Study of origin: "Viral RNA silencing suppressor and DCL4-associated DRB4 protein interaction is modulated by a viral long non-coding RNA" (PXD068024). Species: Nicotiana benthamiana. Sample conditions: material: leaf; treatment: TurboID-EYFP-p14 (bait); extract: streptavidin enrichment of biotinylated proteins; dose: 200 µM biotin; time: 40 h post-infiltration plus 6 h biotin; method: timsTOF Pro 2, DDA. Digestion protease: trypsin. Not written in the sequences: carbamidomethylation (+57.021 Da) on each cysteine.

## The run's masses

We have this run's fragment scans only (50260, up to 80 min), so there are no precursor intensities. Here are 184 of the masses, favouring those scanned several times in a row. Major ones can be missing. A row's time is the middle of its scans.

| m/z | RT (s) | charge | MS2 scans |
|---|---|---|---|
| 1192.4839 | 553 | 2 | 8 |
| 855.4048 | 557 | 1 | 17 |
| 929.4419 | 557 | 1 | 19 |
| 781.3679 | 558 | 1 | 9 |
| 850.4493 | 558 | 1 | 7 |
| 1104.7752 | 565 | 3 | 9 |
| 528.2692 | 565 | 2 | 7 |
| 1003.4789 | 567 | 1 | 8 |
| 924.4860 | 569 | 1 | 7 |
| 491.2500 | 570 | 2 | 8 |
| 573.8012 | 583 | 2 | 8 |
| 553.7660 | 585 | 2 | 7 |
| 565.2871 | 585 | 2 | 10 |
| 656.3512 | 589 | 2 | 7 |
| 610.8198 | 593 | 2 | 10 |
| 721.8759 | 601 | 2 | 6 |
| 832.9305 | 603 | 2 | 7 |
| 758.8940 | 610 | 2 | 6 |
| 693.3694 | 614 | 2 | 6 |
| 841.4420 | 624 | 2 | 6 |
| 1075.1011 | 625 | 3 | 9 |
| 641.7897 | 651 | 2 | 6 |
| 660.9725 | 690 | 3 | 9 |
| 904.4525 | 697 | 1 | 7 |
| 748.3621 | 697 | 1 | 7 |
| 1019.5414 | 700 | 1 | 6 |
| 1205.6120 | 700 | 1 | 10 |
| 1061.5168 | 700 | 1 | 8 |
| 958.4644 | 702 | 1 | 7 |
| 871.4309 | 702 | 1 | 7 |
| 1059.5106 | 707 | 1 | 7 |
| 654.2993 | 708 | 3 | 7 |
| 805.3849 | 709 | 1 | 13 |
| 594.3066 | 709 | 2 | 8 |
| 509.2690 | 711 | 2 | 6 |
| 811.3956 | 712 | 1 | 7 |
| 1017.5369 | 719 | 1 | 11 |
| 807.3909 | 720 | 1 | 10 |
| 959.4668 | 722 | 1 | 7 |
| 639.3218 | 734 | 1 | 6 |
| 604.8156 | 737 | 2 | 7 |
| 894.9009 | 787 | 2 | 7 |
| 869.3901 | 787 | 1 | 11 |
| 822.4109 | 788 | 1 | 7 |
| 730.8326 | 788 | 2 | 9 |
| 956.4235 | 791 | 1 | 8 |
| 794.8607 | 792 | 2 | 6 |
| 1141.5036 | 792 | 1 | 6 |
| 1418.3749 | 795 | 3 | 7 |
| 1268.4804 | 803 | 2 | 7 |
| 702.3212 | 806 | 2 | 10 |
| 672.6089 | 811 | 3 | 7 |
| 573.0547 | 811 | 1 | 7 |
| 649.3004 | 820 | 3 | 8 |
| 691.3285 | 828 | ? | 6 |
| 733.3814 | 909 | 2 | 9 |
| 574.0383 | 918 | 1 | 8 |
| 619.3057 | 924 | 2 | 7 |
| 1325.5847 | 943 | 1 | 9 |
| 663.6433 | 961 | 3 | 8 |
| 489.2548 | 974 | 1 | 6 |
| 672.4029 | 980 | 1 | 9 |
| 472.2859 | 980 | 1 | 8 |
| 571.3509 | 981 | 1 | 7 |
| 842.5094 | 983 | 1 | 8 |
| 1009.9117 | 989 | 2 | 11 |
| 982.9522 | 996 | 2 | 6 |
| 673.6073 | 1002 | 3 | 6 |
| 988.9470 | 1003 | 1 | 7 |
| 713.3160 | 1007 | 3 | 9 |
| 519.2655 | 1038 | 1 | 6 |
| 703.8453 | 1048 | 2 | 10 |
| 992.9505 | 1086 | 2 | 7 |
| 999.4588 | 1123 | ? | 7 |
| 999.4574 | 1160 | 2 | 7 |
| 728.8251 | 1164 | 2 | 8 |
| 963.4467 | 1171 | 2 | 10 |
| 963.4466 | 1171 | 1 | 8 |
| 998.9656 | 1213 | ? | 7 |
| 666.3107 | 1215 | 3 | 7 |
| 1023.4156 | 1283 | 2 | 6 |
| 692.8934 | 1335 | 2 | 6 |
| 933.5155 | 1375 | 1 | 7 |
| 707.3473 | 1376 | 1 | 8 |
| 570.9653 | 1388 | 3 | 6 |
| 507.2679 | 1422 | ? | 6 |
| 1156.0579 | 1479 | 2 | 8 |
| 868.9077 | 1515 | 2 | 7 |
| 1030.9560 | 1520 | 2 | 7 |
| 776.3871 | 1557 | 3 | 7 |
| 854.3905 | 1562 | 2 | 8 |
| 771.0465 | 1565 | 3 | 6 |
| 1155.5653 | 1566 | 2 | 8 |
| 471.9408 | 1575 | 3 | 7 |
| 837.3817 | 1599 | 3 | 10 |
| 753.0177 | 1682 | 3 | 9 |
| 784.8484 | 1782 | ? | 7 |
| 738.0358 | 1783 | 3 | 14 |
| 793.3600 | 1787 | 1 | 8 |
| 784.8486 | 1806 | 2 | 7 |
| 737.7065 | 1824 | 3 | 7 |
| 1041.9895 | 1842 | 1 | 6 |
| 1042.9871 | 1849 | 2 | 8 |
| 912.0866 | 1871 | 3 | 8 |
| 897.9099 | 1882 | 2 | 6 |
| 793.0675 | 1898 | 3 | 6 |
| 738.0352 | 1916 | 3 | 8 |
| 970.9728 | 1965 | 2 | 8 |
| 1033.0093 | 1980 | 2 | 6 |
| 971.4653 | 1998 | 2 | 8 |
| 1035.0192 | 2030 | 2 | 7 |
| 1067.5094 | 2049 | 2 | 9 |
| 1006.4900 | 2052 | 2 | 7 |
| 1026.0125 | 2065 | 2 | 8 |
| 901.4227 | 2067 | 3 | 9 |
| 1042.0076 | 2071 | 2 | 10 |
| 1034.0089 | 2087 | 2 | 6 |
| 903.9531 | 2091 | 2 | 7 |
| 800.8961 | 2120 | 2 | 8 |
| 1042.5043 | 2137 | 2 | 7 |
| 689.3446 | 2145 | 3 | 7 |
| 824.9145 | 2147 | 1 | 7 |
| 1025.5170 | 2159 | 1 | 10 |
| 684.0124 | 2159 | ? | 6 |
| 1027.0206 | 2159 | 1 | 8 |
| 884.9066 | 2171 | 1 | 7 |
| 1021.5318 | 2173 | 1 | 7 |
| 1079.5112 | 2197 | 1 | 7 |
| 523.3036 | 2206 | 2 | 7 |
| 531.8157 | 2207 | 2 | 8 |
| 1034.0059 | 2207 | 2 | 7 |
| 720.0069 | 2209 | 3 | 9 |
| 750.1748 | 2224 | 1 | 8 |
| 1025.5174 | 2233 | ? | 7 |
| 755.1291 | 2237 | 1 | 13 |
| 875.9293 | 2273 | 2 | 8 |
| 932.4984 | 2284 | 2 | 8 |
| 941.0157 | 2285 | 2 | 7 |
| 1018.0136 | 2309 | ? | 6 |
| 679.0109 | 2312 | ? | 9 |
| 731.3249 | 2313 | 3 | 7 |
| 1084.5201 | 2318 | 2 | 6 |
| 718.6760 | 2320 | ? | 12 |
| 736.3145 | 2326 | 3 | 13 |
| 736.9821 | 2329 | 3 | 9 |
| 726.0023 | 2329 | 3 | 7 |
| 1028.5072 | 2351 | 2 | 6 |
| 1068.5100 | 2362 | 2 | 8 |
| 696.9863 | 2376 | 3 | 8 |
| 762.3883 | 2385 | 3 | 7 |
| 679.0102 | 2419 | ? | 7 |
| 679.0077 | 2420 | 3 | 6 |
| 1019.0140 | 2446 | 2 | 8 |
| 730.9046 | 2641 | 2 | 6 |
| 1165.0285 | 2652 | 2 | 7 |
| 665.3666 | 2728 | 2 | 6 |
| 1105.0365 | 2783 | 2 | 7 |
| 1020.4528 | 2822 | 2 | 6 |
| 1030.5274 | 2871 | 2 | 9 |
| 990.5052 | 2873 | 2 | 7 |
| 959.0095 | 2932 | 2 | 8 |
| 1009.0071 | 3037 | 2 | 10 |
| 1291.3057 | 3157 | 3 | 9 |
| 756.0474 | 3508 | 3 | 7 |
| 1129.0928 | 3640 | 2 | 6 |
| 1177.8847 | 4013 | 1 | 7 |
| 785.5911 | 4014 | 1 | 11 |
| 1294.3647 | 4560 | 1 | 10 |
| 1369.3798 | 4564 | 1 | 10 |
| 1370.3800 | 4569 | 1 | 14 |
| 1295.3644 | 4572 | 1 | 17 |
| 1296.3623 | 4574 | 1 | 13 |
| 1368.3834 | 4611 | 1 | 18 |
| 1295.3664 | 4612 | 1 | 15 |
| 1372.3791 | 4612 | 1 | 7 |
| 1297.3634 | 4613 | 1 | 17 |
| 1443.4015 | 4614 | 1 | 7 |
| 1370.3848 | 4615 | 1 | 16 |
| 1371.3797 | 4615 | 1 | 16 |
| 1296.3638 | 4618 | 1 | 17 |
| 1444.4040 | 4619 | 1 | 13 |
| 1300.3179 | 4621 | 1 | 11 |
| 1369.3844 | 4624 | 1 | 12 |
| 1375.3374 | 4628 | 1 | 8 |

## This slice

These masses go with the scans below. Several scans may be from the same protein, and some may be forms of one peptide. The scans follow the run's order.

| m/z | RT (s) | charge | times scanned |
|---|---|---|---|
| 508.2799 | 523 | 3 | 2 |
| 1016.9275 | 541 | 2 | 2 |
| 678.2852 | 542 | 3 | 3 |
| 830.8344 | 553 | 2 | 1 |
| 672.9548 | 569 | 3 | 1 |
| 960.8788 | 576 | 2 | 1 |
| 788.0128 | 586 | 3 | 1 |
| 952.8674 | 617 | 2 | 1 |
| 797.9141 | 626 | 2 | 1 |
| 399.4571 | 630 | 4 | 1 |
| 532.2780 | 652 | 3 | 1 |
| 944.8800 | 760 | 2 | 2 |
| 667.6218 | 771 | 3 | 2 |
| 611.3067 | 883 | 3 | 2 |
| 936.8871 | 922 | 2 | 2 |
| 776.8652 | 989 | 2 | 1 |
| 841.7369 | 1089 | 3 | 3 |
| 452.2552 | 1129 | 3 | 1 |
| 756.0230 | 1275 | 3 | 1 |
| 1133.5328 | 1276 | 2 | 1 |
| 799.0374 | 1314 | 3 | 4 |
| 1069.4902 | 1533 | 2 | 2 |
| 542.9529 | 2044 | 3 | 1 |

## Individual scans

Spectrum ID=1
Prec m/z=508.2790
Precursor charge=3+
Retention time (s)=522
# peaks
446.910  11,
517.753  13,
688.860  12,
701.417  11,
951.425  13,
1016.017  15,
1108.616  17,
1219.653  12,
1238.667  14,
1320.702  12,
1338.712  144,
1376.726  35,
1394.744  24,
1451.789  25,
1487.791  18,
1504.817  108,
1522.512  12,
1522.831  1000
Ions assigned: y_11 3+ at 446.910; b_9 2+ at 517.753; b_12 2+ at 688.860; y_6 at 701.417; y_9 at 1108.616; y_10-H2O at 1219.653; y_11-H2O at 1320.702; y_11 at 1338.712; b_12 at 1376.726; y_12 at 1451.789; precursor at 1522.831
ID: ALTEHRNPDTLKK [very strong]

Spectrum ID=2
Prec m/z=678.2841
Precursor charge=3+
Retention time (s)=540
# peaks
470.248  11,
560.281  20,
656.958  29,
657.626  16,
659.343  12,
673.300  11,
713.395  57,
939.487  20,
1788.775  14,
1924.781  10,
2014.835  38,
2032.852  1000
Ions assigned: y_8 2+ at 470.248; precursor-CH4SO 3+ at 656.958; y_6 at 713.395; y_8 at 939.487; y_15 at 1788.775; precursor at 2032.852
ID: M(+15.99)PEEEDAEM(+15.99)PEPSPERK [weak]

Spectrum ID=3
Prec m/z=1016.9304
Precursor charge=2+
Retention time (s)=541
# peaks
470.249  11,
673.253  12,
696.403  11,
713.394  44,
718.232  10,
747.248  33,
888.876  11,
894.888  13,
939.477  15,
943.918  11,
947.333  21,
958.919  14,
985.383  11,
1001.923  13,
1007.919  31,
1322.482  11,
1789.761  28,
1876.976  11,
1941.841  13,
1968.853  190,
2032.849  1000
Ions assigned: y_8 2+ at 470.249; y_6 at 713.394; b_6 at 747.248; y_15 2+ at 894.888; y_8 at 939.477; b_8 at 947.333; precursor-H2O 2+ at 1007.919; precursor at 2032.849
ID: M(+15.99)PEEEDAEM(+15.99)PEPSPERK [strong]

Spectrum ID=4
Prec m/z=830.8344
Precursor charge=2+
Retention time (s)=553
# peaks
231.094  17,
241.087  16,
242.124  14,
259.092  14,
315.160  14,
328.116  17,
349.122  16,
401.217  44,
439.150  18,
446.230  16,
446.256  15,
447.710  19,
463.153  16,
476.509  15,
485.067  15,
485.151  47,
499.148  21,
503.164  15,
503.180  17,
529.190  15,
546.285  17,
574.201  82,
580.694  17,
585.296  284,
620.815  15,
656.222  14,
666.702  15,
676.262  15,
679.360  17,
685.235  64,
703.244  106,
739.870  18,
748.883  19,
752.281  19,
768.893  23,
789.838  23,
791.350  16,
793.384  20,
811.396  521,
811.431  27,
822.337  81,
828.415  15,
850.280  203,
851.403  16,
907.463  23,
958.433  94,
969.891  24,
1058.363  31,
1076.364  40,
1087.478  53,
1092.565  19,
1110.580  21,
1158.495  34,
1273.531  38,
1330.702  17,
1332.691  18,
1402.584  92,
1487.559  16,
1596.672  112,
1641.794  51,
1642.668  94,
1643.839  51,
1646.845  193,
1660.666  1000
Ions assigned: b_2 at 259.092; y_3 at 401.217; int DAEM(+15.99) at 463.153; b_4-H2O at 485.151; b_4 at 503.164; int EM(+15.99)PE at 503.180; b_5 at 574.201; y_5 at 585.296; b_6-H2O at 685.235; b_6 at 703.244; y_7-H2O at 793.384; y_7 at 811.396; b_7 at 850.280; y_8 at 958.433; b_9-H2O at 1058.363; b_9 at 1076.364; y_9 at 1087.478; y_11 at 1273.531; y_12 at 1402.584; precursor at 1660.666
ID: EEEDAEM(+15.99)PEPSPER [very strong]

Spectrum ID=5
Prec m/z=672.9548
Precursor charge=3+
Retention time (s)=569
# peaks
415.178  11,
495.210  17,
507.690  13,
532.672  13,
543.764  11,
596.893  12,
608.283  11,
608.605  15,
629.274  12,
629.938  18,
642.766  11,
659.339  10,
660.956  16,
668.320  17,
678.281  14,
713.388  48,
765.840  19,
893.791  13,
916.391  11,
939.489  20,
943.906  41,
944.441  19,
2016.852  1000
Ions assigned: y_9 2+ at 543.764; y_10 2+ at 608.283; y_16 3+ at 629.274; y_6 at 713.388; y_13 2+ at 765.840; y_8 at 939.489; precursor at 2016.852
ID: MPEEEDAEM(+15.99)PEPSPERK [strong]

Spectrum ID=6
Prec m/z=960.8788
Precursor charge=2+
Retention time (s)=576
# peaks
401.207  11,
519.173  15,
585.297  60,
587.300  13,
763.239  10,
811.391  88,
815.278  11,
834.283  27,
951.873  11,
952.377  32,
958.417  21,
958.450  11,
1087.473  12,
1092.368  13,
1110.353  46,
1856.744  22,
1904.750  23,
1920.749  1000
Ions assigned: y_3 at 401.207; b_4 at 519.173; y_5 at 585.297; b_6 at 763.239; y_7 at 811.391; b_7 at 834.283; precursor-H2O 2+ at 951.873; precursor-NH3 2+ at 952.377; y_8 at 958.417; y_9 at 1087.473; b_9 at 1110.353; precursor at 1920.749
ID: M(+31.99)PEEEDAEM(+15.99)PEPSPER [weak]

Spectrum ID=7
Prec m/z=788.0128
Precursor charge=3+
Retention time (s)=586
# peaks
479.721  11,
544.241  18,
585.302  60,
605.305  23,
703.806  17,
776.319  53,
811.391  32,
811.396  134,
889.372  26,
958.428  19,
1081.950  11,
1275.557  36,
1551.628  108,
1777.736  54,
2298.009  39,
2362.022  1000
Relative to scan 4, the neutral mass is about 701.36 Da heavier. Recurring here: that scan's y_5, y_7 and y_8. Shifted by that mass: scan 4's b_5 to 1275.557 (b_11 here), b_7 to 1551.628 (b_13 here), b_9 to 1777.736 (b_15 here).
Ions assigned: y_8 2+ at 479.721; y_9 2+ at 544.241; y_5 at 585.302; b_5 at 605.305; b_13 2+ at 776.319; y_7 at 811.396; b_15 2+ at 889.372; y_8 at 958.428; b_11 at 1275.557; b_13 at 1551.628; b_15 at 1777.736; precursor at 2362.022
ID: LSTRM(+15.99)PEEEDAEM(+15.99)PEPSPER [strong]

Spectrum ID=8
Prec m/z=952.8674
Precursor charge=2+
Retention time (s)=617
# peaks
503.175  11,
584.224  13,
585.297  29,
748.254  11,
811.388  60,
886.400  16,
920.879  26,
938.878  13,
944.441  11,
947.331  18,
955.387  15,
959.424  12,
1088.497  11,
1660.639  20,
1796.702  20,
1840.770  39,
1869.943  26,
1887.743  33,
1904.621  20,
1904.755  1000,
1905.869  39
Relative to scan 4, the neutral mass is about 244.07 Da heavier. The peaks in common include that scan's y_5 and y_7. Shifted by that mass: scan 4's b_6 to 947.331 (b_8 here).
Ions assigned: b_4 at 503.175; y_5 at 585.297; y_7 at 811.388; precursor-CH4SO 2+ at 920.879; b_8 at 947.331; y_14 at 1660.639
ID: M(+15.99)PEEEDAEM(+15.99)PEPSPER [strong]

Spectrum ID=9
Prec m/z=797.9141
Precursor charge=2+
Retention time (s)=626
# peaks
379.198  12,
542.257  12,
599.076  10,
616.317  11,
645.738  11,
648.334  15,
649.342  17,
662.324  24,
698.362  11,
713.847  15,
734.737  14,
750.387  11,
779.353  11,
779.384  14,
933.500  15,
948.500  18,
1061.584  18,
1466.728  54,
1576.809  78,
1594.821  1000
Ions assigned: y_3-H2O at 379.198; b_5 at 648.334; y_5 at 662.324; b_8 at 933.500; y_12 at 1466.728; precursor at 1594.821
ID: KKDFETAIQHYSK [strong]

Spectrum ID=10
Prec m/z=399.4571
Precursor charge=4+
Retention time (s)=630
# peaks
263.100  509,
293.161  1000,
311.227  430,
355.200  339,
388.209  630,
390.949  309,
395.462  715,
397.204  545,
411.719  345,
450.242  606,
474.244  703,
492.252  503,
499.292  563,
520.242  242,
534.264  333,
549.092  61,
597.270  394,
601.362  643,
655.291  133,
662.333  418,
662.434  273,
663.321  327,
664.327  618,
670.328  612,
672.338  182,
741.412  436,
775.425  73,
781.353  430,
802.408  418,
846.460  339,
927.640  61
Ions assigned: b_3-NH3 at 355.200; y_6 2+ at 388.209; y_3 at 397.204; y_8 2+ at 474.244; int KDFE at 520.242; y_4 at 534.264; y_5 at 662.333; b_11-H2O 2+ at 672.338; y_6 at 775.425; b_7-H2O at 802.408; y_7 at 846.460
ID: KKDFETAIQHYSK [strong]

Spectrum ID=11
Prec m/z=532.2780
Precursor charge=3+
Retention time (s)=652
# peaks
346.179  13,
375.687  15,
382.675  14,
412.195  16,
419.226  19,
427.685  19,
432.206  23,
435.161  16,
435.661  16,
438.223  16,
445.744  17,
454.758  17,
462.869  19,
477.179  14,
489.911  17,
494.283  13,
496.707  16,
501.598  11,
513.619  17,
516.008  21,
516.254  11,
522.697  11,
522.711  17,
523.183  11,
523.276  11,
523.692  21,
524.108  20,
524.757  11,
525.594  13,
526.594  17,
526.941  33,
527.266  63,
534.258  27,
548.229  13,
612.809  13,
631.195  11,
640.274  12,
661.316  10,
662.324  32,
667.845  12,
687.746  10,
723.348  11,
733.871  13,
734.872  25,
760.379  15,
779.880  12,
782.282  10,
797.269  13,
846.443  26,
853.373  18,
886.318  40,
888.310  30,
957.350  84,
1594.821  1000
Same neutral mass as scan 10, at another charge and at about the same time. The peaks in common include that scan's y_4, y_5 and y_7.
Ions assigned: y_4-H2O at 516.254; precursor-NH3 3+ at 526.594; y_4 at 534.258; y_11-NH3 2+ at 661.316; y_5 at 662.324; y_12 2+ at 733.871; y_7 at 846.443; precursor at 1594.821
ID: KKDFETAIQHYSK [strong]

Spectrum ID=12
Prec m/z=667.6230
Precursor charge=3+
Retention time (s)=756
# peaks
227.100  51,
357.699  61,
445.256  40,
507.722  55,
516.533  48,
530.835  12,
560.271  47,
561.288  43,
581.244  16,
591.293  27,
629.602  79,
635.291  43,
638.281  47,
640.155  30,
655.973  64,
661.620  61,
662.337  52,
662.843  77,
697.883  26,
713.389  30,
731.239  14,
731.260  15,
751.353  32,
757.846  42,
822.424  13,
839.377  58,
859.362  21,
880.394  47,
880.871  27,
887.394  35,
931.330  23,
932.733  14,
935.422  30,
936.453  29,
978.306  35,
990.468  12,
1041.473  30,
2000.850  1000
Ions assigned: y_10-H2O 2+ at 591.293; precursor-H2O 3+ at 661.620; y_6 at 713.389; b_6 at 731.260; y_13 2+ at 757.846; b_8 at 931.330; y_16 2+ at 935.422
ID: MPEEEDAEMPEPSPERK [strong]

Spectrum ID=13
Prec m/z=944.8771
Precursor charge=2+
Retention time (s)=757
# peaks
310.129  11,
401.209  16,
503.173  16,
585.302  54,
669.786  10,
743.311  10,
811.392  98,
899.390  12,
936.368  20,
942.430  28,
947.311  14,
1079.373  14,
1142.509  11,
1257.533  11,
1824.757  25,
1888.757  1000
Compared with scan 8, this peptide measures about 15.98 Da lighter. The peaks in common include scan 8's b_4, b_8, y_5 and y_7.
Ions assigned: y_3 at 401.209; b_4 at 503.173; y_5 at 585.302; y_7 at 811.392; precursor-NH3 2+ at 936.368; y_8 at 942.430; b_8 at 947.311; y_10 at 1142.509; y_11 at 1257.533; precursor at 1888.757
ID: M(+15.99)PEEEDAEMPEPSPER [strong]

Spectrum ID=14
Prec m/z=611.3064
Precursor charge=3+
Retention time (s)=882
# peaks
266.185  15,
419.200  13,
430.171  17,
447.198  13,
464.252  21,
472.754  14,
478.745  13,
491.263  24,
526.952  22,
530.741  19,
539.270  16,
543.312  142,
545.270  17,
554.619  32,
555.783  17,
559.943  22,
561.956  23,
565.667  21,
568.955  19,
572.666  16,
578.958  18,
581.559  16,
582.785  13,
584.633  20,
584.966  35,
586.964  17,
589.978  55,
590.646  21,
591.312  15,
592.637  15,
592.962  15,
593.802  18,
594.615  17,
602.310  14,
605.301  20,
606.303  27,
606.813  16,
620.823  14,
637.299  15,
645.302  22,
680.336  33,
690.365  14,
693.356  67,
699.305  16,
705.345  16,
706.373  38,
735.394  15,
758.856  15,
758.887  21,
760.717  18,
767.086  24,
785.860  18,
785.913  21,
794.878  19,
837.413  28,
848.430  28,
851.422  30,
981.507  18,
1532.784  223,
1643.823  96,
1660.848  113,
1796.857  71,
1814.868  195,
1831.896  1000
Ions assigned: a_4 at 419.200; b_4-NH3 at 430.171; b_4 at 447.198; y_8 2+ at 491.263; y_5 at 543.312; y_9 2+ at 555.783; precursor-H2O 3+ at 605.301; b_10 2+ at 645.302; y_11 2+ at 693.356; b_6-NH3 at 705.345; y_6 at 706.373; y_8 at 981.507; y_12 at 1532.784; y_13-NH3 at 1643.823; y_13 at 1660.848; precursor at 1831.896
ID: GNQFFKEM(+15.99)KYPEAVK [very strong]

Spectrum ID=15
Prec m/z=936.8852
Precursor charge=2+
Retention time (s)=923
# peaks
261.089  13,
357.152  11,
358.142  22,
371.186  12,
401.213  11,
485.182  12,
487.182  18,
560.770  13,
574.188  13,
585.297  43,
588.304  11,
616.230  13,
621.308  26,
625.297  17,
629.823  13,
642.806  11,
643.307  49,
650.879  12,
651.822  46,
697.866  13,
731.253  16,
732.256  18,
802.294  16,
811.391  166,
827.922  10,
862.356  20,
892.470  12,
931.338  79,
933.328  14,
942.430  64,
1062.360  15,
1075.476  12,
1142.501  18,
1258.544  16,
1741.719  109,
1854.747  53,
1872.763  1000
Relative to scan 13, this peptide measures about 15.98 Da lighter. Shared peaks include that scan's y_3, y_5, y_7, y_8 and y_10. Moved by the same mass: that scan's b_4 to 487.182, b_8 to 931.338.
Ions assigned: b_3 at 358.142; y_3 at 401.213; b_4 at 487.182; y_5 at 585.297; b_5 at 616.230; b_6 at 731.253; b_7 at 802.294; y_7 at 811.391; y_15-H2O 2+ at 862.356; b_8 at 931.338; y_8 at 942.430; b_9 at 1062.360; y_10 at 1142.501; y_15 at 1741.719; precursor at 1872.763
ID: MPEEEDAEMPEPSPER [very strong]

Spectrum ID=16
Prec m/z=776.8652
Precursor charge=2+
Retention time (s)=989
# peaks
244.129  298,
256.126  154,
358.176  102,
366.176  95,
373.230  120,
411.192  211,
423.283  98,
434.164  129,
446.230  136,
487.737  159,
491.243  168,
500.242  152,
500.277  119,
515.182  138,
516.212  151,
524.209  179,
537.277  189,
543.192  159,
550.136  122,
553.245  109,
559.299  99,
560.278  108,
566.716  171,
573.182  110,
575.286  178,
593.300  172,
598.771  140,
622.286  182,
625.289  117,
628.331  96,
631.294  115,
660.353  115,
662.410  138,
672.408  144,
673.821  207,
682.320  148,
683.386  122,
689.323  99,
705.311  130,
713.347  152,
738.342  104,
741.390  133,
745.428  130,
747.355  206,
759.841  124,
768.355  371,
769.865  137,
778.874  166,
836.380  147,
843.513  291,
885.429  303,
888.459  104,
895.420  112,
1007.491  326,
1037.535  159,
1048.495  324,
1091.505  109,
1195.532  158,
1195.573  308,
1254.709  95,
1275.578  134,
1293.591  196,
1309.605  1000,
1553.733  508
Ions assigned: y_2 at 244.129; y_3 at 358.176; b_4 at 500.277; b_5 at 628.331; precursor-NH3 2+ at 768.355; b_7 at 885.429; b_8 at 1048.495; b_9 at 1195.573; b_10 at 1309.605
ID: KELEQQEYFNPQ [very strong]

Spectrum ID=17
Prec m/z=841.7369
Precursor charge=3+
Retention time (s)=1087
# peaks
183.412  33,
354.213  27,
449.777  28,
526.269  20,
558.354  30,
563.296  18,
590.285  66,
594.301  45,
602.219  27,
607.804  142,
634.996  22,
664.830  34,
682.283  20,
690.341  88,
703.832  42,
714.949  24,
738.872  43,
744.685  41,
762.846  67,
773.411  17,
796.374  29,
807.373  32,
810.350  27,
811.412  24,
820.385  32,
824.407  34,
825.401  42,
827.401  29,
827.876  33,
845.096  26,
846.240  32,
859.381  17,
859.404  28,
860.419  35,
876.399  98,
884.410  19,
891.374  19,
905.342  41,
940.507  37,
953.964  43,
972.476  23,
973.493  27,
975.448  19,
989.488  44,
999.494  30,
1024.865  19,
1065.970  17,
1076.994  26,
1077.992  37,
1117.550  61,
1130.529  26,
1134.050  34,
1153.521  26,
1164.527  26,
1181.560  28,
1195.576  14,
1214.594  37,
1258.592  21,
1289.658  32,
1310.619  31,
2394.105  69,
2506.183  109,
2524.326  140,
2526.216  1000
Ions assigned: y_10 2+ at 607.804; y_11 2+ at 664.830; y_5 at 690.341; b_11 2+ at 703.832; b_13 2+ at 824.407; y_7-NH3 at 859.381; y_7 at 876.399; y_14 2+ at 884.410; y_8-NH3 at 972.476; y_8 at 989.488; y_17 2+ at 1076.994; y_9 at 1117.550; b_9 at 1195.576; y_10 at 1214.594; y_11-H2O at 1310.619
ID: KELEQQEYFNPQIADEEREK [strong]

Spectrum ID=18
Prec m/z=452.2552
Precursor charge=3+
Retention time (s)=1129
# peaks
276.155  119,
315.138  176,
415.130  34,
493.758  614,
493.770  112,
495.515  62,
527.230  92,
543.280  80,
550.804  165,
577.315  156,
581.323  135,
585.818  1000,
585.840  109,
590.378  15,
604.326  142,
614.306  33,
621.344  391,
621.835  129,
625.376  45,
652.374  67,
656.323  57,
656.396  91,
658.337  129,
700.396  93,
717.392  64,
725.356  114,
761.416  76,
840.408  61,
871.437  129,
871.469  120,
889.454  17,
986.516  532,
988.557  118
Ions assigned: y_2 at 276.155; y_9 2+ at 493.758; y_11-NH3 2+ at 577.315; y_11 2+ at 585.818; y_12 2+ at 621.344; b_7 at 652.374; y_8-H2O at 871.437; y_8 at 889.454; y_9 at 986.516
ID: LAALPEGLKDAEK [very strong]

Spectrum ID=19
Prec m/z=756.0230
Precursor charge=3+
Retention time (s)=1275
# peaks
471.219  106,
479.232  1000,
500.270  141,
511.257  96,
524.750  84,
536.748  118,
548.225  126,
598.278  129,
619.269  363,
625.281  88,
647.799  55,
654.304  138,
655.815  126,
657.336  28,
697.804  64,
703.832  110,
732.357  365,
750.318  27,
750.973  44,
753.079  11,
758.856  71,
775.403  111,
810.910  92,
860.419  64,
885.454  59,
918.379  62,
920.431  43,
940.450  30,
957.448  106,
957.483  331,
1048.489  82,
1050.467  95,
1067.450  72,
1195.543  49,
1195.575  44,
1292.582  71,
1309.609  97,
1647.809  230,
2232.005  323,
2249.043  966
Against scan 17, this peptide measures about 257.14 Da lighter. Shared peaks include that scan's b_9 and b_11 2+. Moved by the same mass, divided by the ion's charge: that scan's y_7 to 619.269 (y_5 here), y_8 to 732.357 (y_6 here), y_9 to 860.419 (y_7 here), y_10 to 957.448 (y_8 here), y_10 2+ to 479.232 (y_8 2+ here).
Ions assigned: y_8 2+ at 479.232; b_4 at 500.270; b_8 2+ at 524.750; y_4 at 548.225; b_9 2+ at 598.278; y_5 at 619.269; int PQIADE at 654.304; b_11 2+ at 703.832; y_6 at 732.357; b_12-H2O 2+ at 758.856; y_7 at 860.419; y_8-NH3 at 940.450; y_8 at 957.448; b_8 at 1048.489; b_9 at 1195.575; b_10-NH3 at 1292.582; b_10 at 1309.609; b_13 at 1647.809
ID: KELEQQEYFNPQIADEER [strong]

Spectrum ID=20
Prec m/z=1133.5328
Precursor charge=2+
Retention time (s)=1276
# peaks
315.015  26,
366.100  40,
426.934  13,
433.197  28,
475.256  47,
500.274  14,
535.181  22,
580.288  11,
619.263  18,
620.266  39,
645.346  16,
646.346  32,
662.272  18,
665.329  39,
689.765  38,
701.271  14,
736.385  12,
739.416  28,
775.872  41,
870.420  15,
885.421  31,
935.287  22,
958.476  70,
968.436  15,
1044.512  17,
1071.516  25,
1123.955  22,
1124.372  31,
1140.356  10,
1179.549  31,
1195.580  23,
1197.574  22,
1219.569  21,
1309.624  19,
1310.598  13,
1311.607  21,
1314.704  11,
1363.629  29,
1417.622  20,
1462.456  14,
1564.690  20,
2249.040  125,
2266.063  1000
Same neutral mass as scan 19, in a different charge state and at about the same time. The peaks in common include that scan's b_4, b_9, b_10 and y_5.
Ions assigned: y_3 at 433.197; b_4 at 500.274; y_5 at 619.263; b_7 at 885.421; y_9 at 1071.516; b_9 at 1195.580; b_10 at 1309.624; y_11-H2O at 1363.629; precursor at 2266.063
ID: KELEQQEYFNPQIADEER [strong]

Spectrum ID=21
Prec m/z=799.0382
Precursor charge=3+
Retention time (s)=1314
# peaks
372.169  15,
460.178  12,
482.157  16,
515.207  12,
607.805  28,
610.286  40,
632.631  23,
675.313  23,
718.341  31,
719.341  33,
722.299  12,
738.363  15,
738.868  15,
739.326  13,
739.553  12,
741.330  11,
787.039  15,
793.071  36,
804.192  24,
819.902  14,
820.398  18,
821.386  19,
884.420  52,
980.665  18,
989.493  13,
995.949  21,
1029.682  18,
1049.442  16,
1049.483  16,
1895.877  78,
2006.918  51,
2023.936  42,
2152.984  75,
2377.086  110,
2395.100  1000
Compared with scan 17, the neutral mass is about 128.10 Da lighter. The peaks in common include that scan's y_8, y_10 2+ and y_14 2+.
Ions assigned: y_10 2+ at 607.805; b_5-H2O at 610.286; y_12 2+ at 738.363; y_12 2+ isotope at 738.868; b_6-H2O at 739.326; y_13 2+ at 819.902; y_13 2+ isotope at 820.398; y_14 2+ at 884.420; y_8 at 989.493; y_15 at 1895.877; y_16-NH3 at 2006.918; y_16 at 2023.936; y_17 at 2152.984; precursor at 2395.100
ID: ELEQQEYFNPQIADEEREK [strong]

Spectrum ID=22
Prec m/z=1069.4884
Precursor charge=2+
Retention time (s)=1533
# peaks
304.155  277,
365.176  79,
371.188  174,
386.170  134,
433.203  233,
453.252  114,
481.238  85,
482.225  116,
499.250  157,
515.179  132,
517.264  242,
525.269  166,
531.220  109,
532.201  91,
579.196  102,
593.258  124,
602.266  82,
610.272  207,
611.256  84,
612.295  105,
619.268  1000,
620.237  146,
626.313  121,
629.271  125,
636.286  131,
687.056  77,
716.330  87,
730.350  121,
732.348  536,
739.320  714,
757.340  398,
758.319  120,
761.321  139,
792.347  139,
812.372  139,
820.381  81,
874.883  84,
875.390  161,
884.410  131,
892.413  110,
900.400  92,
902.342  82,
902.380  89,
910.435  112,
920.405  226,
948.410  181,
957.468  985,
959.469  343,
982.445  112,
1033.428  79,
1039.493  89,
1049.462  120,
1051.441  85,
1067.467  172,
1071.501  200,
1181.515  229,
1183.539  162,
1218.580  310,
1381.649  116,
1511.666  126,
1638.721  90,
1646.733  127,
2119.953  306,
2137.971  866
Relative to scan 19, the neutral mass is about 128.08 Da lighter. The peaks in common include that scan's y_5, y_6 and y_8. Moved by the same mass: scan 19's b_8 to 920.405 (b_7 here), b_9 to 1067.467 (b_8 here), b_10 to 1181.515 (b_9 here).
Ions assigned: int EQQ at 386.170; y_3 at 433.203; b_4-H2O at 482.225; int LEQQ at 499.250; int PQIAD at 525.269; b_5-H2O at 610.272; b_5-NH3 at 611.256; y_5 at 619.268; y_6 at 732.348; b_6-H2O at 739.320; b_6 at 757.340; y_14-H2O 2+ at 874.883; y_14-NH3 2+ at 875.390; b_7-H2O at 902.380; b_7 at 920.405; y_15 2+ at 948.410; y_8 at 957.468; b_8-H2O at 1049.462; b_8 at 1067.467; y_9 at 1071.501; b_9 at 1181.515; y_10 at 1218.580; y_11 at 1381.649; y_13 at 1638.721; precursor at 2137.971
ID: ELEQQEYFNPQIADEER [very strong]

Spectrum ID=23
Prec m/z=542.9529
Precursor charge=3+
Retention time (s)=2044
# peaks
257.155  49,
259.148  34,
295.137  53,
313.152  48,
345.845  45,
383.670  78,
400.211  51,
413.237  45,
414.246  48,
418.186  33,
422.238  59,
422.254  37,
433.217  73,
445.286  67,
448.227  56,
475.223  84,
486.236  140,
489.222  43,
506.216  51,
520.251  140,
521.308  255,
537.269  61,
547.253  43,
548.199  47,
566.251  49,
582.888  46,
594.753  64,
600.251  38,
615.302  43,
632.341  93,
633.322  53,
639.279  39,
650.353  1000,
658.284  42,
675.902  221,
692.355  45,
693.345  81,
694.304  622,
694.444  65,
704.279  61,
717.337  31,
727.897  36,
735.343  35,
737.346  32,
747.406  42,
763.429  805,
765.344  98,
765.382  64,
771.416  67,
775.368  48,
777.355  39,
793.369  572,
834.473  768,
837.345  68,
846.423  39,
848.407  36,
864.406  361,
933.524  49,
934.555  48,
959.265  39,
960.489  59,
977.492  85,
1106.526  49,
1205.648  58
Ions assigned: int EVAI at 413.237; b_4 at 418.186; y_3 at 422.238; y_4 at 521.308; precursor-NH3 3+ at 537.269; b_5-H2O at 547.253; y_5-H2O at 632.341; y_5-NH3 at 633.322; y_5 at 650.353; b_6 at 694.304; y_6 at 763.429; b_7-H2O at 775.368; b_7 at 793.369; y_7 at 834.473; b_8 at 864.406; y_8 at 933.524; b_9 at 977.492; b_10 at 1106.526
ID: SSKDFEVAIEVFQK [very strong]

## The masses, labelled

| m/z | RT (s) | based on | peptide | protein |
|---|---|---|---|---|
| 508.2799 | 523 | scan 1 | ALTEHRNPDTLKK | Hsp70-Hsp90 organizing protein 3-like (A0AC58TQY0) |
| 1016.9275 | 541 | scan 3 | M(+15.99)PEEEDAEM(+15.99)PEPSPERK | Hsp70-Hsp90 organizing protein 3-like (A0AC58TQY0) |
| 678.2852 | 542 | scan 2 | M(+15.99)PEEEDAEM(+15.99)PEPSPERK (uncertain) | Hsp70-Hsp90 organizing protein 3-like (A0AC58TQY0), if the peptide is right |
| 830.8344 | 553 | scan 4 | EEEDAEM(+15.99)PEPSPER | Hsp70-Hsp90 organizing protein 3-like (A0AC58TQY0) |
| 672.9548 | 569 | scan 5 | MPEEEDAEM(+15.99)PEPSPERK | Hsp70-Hsp90 organizing protein 3-like (A0AC58TQY0) |
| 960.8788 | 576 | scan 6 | M(+31.99)PEEEDAEM(+15.99)PEPSPER (only a guess) | Hsp70-Hsp90 organizing protein 3-like (A0AC58TQY0), if the peptide is right |
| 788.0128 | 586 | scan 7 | LSTRM(+15.99)PEEEDAEM(+15.99)PEPSPER | Hsp70-Hsp90 organizing protein 3-like (A0AC58TQY0) |
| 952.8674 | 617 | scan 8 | M(+15.99)PEEEDAEM(+15.99)PEPSPER | Hsp70-Hsp90 organizing protein 3-like (A0AC58TQY0) |
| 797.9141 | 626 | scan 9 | KKDFETAIQHYSK | Hsp70-Hsp90 organizing protein 3-like (A0AC58TQY0) |
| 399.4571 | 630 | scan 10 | KKDFETAIQHYSK | Hsp70-Hsp90 organizing protein 3-like (A0AC58TQY0) |
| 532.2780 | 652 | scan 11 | KKDFETAIQHYSK | Hsp70-Hsp90 organizing protein 3-like (A0AC58TQY0) |
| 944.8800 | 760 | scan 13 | M(+15.99)PEEEDAEMPEPSPER | Hsp70-Hsp90 organizing protein 3-like (A0AC58TQY0) |
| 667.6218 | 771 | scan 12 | MPEEEDAEMPEPSPERK | Hsp70-Hsp90 organizing protein 3-like (A0AC58TQY0) |
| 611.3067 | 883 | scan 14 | GNQFFKEM(+15.99)KYPEAVK | Hsp70-Hsp90 organizing protein 3-like (A0AC58TQY0) |
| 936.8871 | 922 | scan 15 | MPEEEDAEMPEPSPER | Hsp70-Hsp90 organizing protein 3-like (A0AC58TQY0) |
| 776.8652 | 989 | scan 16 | KELEQQEYFNPQ | Hsp70-Hsp90 organizing protein 3-like (A0AC58TQY0) |
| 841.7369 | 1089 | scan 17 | KELEQQEYFNPQIADEEREK | Hsp70-Hsp90 organizing protein 3-like (A0AC58TQY0) |
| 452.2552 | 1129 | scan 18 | LAALPEGLKDAEK | Hsp70-Hsp90 organizing protein 3-like (A0AC58TQY0) |
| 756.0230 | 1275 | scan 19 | KELEQQEYFNPQIADEER | Hsp70-Hsp90 organizing protein 3-like (A0AC58TQY0) |
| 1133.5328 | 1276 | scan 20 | KELEQQEYFNPQIADEER | Hsp70-Hsp90 organizing protein 3-like (A0AC58TQY0) |
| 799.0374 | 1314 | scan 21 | ELEQQEYFNPQIADEEREK | Hsp70-Hsp90 organizing protein 3-like (A0AC58TQY0) |
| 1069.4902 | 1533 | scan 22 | ELEQQEYFNPQIADEER | Hsp70-Hsp90 organizing protein 3-like (A0AC58TQY0) |
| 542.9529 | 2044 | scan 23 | SSKDFEVAIEVFQK | Hsp70-Hsp90 organizing protein 3-like (A0AC58TQY0) |

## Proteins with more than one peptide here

- Scans 1, 3, 4, 5, 7, 8, 9, 10, 11, 12, 13, 14, 15, 16, 17, 18, 19, 20, 21, 22 and 23: 14 peptides of Hsp70-Hsp90 organizing protein 3-like (LOC107764535, A0AC58TQY0, Nicotiana tabacum). These scans cover residues 193-213, 261-273, 339-365, 374-408 and 434-446 of its 576 residues. Scans 2 and 6 may belong here too.